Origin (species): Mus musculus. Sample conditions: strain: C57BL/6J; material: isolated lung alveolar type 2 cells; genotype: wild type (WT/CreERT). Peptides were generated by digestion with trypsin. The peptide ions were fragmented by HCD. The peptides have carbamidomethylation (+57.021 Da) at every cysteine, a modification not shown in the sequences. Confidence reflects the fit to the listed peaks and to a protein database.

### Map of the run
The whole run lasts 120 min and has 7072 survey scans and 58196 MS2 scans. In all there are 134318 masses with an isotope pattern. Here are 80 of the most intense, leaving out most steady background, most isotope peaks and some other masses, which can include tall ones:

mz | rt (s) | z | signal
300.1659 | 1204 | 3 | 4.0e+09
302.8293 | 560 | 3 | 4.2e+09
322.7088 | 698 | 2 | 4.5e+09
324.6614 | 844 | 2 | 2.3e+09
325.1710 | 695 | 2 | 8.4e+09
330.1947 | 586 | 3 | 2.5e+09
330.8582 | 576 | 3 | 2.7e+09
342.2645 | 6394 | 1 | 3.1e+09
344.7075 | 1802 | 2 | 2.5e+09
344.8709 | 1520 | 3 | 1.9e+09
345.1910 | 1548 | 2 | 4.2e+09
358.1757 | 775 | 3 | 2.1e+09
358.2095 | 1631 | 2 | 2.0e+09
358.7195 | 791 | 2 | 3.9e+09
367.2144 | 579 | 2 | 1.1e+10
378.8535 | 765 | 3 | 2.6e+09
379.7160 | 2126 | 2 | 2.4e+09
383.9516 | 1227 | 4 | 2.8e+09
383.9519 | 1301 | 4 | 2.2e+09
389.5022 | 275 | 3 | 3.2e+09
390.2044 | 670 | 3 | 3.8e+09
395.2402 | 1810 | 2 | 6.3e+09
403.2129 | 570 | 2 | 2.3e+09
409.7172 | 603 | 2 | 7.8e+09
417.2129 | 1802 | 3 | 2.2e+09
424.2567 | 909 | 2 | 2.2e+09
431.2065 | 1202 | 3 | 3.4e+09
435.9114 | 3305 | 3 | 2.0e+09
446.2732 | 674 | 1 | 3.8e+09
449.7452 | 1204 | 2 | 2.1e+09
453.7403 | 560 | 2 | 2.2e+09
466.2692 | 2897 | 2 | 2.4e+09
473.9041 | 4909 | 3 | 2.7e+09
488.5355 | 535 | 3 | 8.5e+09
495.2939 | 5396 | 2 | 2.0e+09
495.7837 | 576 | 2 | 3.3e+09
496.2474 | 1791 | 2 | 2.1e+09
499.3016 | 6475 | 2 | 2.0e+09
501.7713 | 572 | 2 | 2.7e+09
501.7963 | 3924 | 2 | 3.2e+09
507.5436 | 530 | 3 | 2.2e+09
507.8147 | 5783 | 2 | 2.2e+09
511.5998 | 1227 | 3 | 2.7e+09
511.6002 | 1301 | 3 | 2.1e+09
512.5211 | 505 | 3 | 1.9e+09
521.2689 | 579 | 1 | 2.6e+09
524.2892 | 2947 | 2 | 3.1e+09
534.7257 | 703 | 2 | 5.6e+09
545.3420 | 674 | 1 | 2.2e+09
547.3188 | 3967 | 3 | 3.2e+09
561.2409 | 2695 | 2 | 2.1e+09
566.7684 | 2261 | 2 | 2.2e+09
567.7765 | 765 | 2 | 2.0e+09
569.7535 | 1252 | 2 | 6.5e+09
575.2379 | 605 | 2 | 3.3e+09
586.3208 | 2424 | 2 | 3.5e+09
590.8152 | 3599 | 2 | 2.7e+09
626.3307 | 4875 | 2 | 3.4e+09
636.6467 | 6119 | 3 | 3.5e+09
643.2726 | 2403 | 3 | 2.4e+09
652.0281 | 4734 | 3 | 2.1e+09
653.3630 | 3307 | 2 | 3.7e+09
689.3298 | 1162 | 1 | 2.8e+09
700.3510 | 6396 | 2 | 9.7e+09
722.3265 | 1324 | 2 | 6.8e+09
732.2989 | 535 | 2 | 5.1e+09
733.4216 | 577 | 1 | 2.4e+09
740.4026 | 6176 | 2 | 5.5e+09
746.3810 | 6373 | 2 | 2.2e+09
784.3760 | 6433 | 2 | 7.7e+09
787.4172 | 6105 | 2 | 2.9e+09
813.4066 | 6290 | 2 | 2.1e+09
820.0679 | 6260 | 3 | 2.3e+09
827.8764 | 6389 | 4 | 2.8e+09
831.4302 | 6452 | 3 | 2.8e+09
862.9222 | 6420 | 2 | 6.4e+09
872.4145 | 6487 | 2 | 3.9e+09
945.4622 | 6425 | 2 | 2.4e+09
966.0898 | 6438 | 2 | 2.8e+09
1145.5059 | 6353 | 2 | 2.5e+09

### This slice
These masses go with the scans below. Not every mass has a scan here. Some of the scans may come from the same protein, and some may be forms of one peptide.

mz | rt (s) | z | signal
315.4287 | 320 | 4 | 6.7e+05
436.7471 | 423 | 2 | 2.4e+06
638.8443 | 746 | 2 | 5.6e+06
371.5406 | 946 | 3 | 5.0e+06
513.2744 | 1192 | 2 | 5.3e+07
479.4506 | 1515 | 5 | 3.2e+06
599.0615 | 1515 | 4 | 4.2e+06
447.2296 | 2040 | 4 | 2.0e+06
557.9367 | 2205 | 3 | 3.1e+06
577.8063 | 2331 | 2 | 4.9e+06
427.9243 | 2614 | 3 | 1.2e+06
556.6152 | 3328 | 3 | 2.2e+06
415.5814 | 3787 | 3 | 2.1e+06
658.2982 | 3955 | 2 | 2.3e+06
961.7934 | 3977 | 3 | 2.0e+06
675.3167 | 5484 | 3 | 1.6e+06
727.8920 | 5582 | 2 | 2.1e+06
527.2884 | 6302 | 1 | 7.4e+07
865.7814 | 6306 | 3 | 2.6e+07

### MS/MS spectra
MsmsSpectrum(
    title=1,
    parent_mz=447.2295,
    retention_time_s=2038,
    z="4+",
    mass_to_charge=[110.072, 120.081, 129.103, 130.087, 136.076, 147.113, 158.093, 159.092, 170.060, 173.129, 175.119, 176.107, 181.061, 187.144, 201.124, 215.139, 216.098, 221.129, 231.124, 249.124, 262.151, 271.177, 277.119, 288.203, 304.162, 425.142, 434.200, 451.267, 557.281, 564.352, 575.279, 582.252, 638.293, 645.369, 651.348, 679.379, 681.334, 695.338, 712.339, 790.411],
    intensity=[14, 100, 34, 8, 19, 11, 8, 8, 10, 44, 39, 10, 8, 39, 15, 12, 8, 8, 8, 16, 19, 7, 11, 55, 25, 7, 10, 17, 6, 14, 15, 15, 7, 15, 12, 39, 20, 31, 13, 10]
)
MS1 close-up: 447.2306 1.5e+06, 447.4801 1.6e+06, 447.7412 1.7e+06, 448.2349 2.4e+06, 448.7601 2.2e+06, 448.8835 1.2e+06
Peptide call: FETLQAQAGKHGDDLR
Reliability: high, 90%
Assignments: 120.081 [immonium F] | 288.203 [y2+] | 175.119 [y1+] | 249.124 [a2+] | 575.279 [y5+] | 110.072 [immonium H] | 712.339 [y6+] | 277.119 [b2+] | 158.093 [y1-NH3+] | 271.177 [y2-NH3+] | 425.142 [internal-HGDD]

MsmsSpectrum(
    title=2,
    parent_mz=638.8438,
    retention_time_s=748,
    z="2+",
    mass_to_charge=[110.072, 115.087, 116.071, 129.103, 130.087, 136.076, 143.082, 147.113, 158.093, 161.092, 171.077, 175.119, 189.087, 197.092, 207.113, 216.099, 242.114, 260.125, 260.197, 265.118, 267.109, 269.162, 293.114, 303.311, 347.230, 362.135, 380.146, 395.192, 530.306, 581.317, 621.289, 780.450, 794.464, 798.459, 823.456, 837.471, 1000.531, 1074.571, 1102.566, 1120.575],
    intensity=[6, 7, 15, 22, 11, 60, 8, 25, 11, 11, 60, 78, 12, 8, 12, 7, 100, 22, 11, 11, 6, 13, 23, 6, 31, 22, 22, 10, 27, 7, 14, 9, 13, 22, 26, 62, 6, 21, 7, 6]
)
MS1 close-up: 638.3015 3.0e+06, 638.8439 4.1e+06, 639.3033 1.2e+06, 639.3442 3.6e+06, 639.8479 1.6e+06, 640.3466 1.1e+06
Peptide call: STAYPGR(+14.02)GAQVR
Reliability: very low, 35%
Assignments: 242.114 [b3-H2O+] | 175.119 [y1+] | 837.471 [y8-NH3+] | 171.077 [b2-H2O+] | 136.076 [immonium Y] | 530.306 [y5+] | 260.125 [b3+] | 1074.571 [a11+] | 189.087 [b2+] | 158.093 [y1-NH3+] | 161.092 [a2+] | 581.317 [internal-PGR(+14.02)GAQ] | 1102.566 [b11+] | 1000.531 [y9-NH3+]

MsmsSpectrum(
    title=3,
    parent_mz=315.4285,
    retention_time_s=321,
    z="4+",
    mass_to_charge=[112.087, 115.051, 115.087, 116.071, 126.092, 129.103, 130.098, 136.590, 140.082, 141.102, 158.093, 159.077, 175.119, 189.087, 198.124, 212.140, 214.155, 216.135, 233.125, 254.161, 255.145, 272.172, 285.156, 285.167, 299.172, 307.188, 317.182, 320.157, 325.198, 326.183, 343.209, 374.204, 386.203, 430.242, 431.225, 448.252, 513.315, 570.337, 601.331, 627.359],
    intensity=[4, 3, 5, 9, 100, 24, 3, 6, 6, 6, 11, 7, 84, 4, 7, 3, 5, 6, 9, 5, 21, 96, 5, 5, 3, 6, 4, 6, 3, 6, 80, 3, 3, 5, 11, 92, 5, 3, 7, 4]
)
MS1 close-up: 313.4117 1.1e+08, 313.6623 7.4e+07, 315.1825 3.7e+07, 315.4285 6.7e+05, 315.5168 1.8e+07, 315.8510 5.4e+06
Peptide call: unassigned

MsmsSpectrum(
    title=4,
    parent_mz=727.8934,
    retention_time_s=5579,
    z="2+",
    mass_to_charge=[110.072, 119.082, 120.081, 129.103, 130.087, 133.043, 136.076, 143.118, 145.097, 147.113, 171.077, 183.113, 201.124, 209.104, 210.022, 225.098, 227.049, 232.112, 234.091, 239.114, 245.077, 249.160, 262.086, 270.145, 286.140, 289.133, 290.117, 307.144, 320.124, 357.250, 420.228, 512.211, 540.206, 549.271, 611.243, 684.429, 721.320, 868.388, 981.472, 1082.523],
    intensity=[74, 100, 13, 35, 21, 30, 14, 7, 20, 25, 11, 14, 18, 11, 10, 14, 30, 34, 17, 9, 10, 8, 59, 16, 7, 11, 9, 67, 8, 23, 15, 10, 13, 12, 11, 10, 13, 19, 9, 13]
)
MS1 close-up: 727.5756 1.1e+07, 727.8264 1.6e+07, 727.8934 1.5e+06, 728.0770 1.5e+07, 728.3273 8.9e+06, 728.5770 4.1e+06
Peptide call: EVEENGIVLDPLK
Reliability: high, 90%
Assignments: 129.103 [y1-H2O+] | 147.113 [y1+] | 357.250 [y3+] | 130.087 [y1-NH3+] | 201.124 [a2+] | 684.429 [y6+]

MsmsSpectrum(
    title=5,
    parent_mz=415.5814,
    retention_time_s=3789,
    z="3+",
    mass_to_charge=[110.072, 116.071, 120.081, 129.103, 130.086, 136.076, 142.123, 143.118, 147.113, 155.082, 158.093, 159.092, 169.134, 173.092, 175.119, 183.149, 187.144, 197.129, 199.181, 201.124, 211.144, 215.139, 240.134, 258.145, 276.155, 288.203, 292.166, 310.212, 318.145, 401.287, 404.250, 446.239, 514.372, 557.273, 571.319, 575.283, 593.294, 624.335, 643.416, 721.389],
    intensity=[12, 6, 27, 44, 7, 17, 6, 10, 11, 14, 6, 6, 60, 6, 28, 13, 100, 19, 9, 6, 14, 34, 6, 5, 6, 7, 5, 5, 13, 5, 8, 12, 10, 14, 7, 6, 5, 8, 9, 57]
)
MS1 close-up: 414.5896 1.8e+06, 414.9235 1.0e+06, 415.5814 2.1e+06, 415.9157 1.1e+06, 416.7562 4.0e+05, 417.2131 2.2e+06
Peptide call: TLLPVPGYKEK
Reliability: very high, 99%
Assignments: 187.144 [a2+] | 721.389 [y6+] | 129.103 [y1-H2O+] | 215.139 [b2+] | 197.129 [b2-H2O+] | 136.076 [immonium Y] | 211.144 [internal-LP] | 155.082 [internal-PG] | 183.149 [internal-LP-CO] | 318.145 [internal-PGY] | 446.239 [internal-PGYK] | 147.113 [y1+] | 624.335 [y5+] | 404.250 [y3+] | 130.086 [y1-NH3+] | 276.155 [y2+] | 575.283 [internal-PGYKE] | 292.166 [internal-YK] | 258.145 [y2-H2O+] | 310.212 [b3-H2O+]

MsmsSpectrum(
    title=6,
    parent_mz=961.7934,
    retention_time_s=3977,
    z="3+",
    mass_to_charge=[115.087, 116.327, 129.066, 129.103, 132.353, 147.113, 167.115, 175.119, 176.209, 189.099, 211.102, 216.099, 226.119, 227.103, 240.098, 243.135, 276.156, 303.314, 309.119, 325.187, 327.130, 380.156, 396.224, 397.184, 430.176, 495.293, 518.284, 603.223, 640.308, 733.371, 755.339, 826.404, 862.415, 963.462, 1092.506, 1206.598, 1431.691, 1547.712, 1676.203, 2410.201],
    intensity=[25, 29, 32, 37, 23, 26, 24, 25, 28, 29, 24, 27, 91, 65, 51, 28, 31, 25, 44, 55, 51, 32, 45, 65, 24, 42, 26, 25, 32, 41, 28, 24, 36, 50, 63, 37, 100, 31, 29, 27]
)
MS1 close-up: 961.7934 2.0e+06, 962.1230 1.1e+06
Peptide call: QQSAPQVAVN(+0.98)GQQDPELETESQLEEK
Reliability: moderate, 75%
Other contenders: QQSAPQVAVNGQQDPELETESQLEEK as its M+1 isotope (very low, 10%)
A deamidated peptide is hard to tell from a heavier isotope of the unmodified one.
Assignments (best match): 1431.691 [y12+] | 397.184 [b4-H2O+] | 1092.506 [y9+] | 325.187 [internal-PQV] | 240.098 [b2-NH3+] | 327.130 [b3-NH3+] | 963.462 [y8+] | 396.224 [internal-APQV] | 495.293 [internal-PQVAV] | 733.371 [y6+] | 129.103 [y1-H2O+] | 862.415 [y7+] | 640.308 [b6+] | 276.156 [y2+] | 147.113 [y1+] | 518.284 [y4+]

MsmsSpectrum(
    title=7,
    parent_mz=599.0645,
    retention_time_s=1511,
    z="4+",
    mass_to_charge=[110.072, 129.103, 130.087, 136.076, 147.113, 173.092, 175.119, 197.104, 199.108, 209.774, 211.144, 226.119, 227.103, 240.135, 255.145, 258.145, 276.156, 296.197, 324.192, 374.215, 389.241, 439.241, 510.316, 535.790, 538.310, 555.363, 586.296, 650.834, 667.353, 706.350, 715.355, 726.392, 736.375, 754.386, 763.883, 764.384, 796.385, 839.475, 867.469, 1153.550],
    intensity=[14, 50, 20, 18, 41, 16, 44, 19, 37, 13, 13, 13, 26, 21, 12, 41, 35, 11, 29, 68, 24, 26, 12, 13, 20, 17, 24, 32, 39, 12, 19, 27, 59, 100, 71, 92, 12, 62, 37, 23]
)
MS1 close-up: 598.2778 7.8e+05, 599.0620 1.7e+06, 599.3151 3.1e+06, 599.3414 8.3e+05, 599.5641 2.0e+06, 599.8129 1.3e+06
Peptide call: GRPQVESIPETEEARKPDQAR
Reliability: very high, 99%
Assignments: 754.386 [b7+] | 764.384 [y13++ 13C] | 763.883 [y13++] | 374.215 [y3+] | 839.475 [a8+] | 736.375 [b7-H2O+] | 175.119 [y1+] | 667.353 [b6+] | 199.108 [internal-PE-CO] | 867.469 [b8+] | 650.834 [y11++] | 726.392 [a7+] | 439.241 [b4+] | 227.103 [internal-PE] | 586.296 [y5+] | 538.310 [b5+] | 197.104 [b2-NH3+] | 715.355 [y12++] | 226.119 [internal-PQ] | 211.144 [internal-IP] | 535.790 [y9++] | 510.316 [a5+] | 706.350 [y12-H2O++]

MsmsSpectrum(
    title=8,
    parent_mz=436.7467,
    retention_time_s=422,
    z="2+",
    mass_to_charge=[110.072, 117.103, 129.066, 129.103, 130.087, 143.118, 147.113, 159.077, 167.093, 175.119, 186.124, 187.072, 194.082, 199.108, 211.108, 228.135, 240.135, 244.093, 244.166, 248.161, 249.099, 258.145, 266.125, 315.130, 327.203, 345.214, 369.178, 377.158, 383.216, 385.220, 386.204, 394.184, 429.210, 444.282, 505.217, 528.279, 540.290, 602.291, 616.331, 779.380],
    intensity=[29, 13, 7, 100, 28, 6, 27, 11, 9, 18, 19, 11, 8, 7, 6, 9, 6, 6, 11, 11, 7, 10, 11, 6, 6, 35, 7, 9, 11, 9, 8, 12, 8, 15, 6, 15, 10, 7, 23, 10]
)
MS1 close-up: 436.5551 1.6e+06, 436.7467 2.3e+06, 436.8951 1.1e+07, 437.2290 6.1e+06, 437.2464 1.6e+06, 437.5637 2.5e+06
Peptide call: AGKGDVPTK
Reliability: very high, 99%
Assignments: 129.103 [y1-H2O+] | 345.214 [y3+] | 130.087 [y1-NH3+] | 147.113 [y1+] | 616.331 [y6+] | 444.282 [y4+] | 528.279 [b6+] | 248.161 [y2+] | 429.210 [b5+] | 369.178 [internal-GDVP] | 129.066 [b2+] | 240.135 [b3-NH3+] | 327.203 [y3-H2O+]

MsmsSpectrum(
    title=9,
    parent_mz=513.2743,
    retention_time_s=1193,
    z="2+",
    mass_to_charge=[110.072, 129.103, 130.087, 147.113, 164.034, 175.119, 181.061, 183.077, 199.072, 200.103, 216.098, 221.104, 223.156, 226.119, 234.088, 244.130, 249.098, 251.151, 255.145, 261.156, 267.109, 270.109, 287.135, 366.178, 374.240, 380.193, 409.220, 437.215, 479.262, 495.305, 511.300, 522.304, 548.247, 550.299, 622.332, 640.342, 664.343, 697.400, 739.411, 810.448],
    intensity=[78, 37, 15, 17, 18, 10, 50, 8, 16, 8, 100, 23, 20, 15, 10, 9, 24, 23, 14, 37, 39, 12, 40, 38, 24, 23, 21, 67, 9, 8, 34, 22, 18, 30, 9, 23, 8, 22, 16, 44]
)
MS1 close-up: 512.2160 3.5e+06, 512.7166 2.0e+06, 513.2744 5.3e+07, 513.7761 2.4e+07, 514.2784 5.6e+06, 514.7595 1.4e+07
Peptide call: AQEPQLSPR
Reliability: high, 90%
Assignments: 697.400 [y6+] | 255.145 [y2-NH3+] | 175.119 [y1+] | 200.103 [b2+] | 183.077 [b2-NH3+]

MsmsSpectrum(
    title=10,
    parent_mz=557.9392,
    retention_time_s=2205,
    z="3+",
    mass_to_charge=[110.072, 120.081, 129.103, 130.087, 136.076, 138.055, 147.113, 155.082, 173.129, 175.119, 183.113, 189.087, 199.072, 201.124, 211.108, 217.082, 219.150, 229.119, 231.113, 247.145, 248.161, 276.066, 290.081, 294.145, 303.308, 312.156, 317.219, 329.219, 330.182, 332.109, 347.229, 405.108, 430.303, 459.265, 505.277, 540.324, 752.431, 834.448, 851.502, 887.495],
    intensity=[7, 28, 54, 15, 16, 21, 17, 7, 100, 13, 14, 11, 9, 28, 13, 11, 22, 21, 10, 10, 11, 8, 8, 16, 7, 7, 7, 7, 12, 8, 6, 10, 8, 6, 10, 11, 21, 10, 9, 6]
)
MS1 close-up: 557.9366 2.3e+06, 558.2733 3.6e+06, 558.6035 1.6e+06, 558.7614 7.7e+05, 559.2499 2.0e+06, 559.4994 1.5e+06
Peptide call: SLSEDCEVGGYKVTK
Reliability: high, 90%
Assignments: 173.129 [a2+] | 129.103 [y1-H2O+] | 201.124 [b2+] | 752.431 [y7+] | 147.113 [y1+] | 136.076 [immonium Y] | 130.087 [y1-NH3+] | 183.113 [b2-H2O+] | 248.161 [y2+] | 405.108 [internal-EDC] | 851.502 [y8+] | 332.109 [internal-SED] | 329.219 [y3-H2O+] | 347.229 [y3+]

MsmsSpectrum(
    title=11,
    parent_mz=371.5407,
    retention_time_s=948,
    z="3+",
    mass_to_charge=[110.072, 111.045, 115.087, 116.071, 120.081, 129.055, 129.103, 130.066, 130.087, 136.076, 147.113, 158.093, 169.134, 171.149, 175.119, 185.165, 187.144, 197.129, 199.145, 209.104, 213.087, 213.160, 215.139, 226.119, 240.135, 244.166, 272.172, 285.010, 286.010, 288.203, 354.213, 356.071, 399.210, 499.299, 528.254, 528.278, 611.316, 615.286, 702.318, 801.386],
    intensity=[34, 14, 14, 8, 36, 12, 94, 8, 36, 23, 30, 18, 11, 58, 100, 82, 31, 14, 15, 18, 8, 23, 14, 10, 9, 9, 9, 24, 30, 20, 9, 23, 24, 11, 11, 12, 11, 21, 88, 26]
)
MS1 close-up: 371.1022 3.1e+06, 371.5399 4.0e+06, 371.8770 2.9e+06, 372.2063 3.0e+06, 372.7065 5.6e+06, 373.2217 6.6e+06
Peptide call: VIVVSSESHR
Reliability: very high, 99%
Assignments: 175.119 [y1+] | 702.318 [y6+] | 185.165 [a2+] | 171.149 [internal-VV-CO] | 110.072 [immonium H] | 801.386 [y7+] | 399.210 [y3+] | 213.160 [b2+] | 615.286 [y5+] | 158.093 [y1-NH3+] | 199.145 [internal-VV] | 528.254 [y4+]

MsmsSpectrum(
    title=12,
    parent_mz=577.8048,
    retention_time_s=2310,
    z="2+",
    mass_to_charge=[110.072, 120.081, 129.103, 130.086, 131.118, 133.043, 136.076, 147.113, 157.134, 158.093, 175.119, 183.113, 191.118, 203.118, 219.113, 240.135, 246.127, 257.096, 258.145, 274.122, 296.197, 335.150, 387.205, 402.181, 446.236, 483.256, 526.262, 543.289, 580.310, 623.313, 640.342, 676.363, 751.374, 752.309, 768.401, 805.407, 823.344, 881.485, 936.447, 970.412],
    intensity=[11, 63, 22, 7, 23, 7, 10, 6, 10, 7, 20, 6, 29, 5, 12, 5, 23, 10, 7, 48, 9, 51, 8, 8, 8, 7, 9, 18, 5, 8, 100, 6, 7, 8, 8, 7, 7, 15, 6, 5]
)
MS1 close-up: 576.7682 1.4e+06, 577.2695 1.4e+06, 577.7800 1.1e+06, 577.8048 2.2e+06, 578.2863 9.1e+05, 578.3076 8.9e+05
Peptide call: ICLQPPPSSR
Reliability: very high, 99%
Assignments: 640.342 [y6+] | 274.122 [b2+] | 246.127 [a2+] | 175.119 [y1+] | 543.289 [y5+] | 881.485 [y8+] | 526.262 [y5-NH3+] | 402.181 [internal-CLQ] | 387.205 [b3+] | 768.401 [y7+] | 623.313 [y6-NH3+] | 446.236 [y4+] | 751.374 [y7-NH3+] | 158.093 [y1-NH3+] | 133.043 [immonium C(cam)]

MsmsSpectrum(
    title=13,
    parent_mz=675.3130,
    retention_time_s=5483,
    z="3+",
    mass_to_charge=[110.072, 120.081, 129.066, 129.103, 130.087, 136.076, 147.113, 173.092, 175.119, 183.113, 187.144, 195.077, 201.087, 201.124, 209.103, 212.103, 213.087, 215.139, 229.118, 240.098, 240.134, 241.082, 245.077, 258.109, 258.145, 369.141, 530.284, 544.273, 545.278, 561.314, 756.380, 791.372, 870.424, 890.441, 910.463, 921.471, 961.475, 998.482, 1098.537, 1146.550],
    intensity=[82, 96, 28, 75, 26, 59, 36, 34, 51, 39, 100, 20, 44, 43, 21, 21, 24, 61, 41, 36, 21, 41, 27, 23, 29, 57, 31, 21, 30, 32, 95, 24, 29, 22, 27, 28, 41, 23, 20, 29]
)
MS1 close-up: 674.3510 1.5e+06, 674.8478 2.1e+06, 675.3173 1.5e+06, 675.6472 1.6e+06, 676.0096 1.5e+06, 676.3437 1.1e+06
Peptide call: LDEATDSFFQNPEAFHR
Reliability: high, 90%
Assignments: 120.081 [immonium F] | 756.380 [y6+] | 110.072 [immonium H] | 175.119 [y1+] | 201.124 [a2+] | 229.118 [b2+] | 530.284 [y4+] | 870.424 [y7+] | 998.482 [y8+]
Further peaks fit a co-eluting peptide: QEQVTTAVAHAVEQQMQK/3 at m/z 676.01, with 147.113 [y1+] | 258.109 [b2+] | 791.372 [y6+] | 890.441 [y7+] | 961.475 [y8+] | 1098.537 [y9+]

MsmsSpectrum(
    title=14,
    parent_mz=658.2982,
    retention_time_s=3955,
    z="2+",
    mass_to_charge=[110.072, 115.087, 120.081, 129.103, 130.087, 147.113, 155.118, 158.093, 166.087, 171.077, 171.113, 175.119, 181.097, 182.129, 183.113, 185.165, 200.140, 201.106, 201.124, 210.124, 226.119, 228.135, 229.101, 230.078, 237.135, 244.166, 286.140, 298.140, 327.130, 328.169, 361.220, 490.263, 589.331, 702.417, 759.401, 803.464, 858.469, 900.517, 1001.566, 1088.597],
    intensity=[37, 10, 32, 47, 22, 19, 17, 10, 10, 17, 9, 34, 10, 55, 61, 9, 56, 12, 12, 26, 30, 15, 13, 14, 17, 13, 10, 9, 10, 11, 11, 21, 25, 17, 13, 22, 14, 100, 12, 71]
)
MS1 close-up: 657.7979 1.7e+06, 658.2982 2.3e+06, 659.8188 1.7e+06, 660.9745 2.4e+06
Peptide call: no peptide assigned

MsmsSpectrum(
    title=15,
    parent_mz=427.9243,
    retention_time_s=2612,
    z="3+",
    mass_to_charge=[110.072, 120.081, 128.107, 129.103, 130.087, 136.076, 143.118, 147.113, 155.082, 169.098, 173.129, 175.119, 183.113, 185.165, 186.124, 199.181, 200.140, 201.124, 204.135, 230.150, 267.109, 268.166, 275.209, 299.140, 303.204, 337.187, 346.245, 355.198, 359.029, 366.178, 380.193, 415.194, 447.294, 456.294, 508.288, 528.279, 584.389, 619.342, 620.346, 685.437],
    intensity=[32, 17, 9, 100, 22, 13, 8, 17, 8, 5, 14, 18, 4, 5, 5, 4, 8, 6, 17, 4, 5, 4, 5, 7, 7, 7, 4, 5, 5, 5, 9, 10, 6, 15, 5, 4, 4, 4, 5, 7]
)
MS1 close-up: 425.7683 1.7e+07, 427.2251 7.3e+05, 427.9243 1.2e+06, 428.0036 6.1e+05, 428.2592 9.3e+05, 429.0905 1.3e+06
Peptide call: no reliable match

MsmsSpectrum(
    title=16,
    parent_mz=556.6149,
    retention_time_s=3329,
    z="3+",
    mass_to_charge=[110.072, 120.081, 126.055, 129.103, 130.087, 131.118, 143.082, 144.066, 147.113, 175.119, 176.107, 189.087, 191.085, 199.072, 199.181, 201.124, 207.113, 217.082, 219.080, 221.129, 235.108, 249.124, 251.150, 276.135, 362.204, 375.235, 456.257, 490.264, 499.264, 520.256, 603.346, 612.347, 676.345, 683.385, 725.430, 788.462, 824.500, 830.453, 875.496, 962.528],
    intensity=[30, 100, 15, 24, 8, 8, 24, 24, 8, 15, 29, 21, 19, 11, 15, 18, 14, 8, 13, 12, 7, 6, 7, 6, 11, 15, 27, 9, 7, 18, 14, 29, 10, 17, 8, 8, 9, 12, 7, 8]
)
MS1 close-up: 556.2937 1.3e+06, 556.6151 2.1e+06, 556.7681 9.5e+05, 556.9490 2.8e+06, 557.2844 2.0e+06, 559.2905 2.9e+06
Peptide call: FTDINDSSGKLDLSR
Reliability: very high, 99%
Assignments: 120.081 [immonium F] | 175.119 [y1+] | 375.235 [y3+] | 603.346 [y5+] | 221.129 [a2+] | 490.264 [y4+] | 788.462 [y7+] | 962.528 [y9+] | 875.496 [y8+] | 249.124 [b2+]

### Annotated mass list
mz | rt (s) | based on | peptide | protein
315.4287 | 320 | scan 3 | not assigned | -
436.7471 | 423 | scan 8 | AGKGDVPTK | Rpl7a
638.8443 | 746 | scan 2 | STAYPGR(+14.02)GAQVR (only a guess) | Krt7 (or a close relative), if the peptide is right
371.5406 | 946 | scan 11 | VIVVSSESHR | Wwox
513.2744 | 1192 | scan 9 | AQEPQLSPR | Eps8l1
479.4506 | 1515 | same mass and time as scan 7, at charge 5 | GRPQVESIPETEEARKPDQAR | Eps8l1
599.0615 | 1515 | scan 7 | GRPQVESIPETEEARKPDQAR | Eps8l1
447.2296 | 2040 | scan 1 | FETLQAQAGKHGDDLR | Krt7 (or a close relative)
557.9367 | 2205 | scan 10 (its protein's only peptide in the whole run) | SLSEDCEVGGYKVTK | Cyp4v2 (rests on one peptide)
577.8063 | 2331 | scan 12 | ICLQPPPSSR | Vars1
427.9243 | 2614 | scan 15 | not assigned | -
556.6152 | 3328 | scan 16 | FTDINDSSGKLDLSR | Wwox
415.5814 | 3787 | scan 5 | TLLPVPGYKEK | Vars1
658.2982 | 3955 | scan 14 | not assigned | -
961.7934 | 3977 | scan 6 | QQSAPQVAVN(+0.98)GQQDPELETESQLEEK (uncertain) | Eps8l1, if the peptide is right
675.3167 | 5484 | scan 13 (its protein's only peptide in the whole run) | LDEATDSFFQNPEAFHR | Dcun1d2 (rests on one peptide)
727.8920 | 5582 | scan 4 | EVEENGIVLDPLK | Cert1
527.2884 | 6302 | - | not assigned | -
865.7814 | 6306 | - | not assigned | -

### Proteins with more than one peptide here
- Scans 5 and 12: 2 peptides of Valine--tRNA ligase (Vars1, Q9Z1Q9). These scans cover residues 40-49 and 498-508 of its 1263 residues.
- Scans 7 and 9: 2 peptides of Epidermal growth factor receptor kinase substrate 8-like protein 1 (Eps8l1, Q8R5F8). These scans cover residues 210-230 and 618-626 of its 716 residues. Scan 6 may belong here too.
- Scans 11 and 16: 2 peptides of WW domain-containing oxidoreductase (Wwox, Q91WL8). These scans cover residues 255-279 of its 414 residues.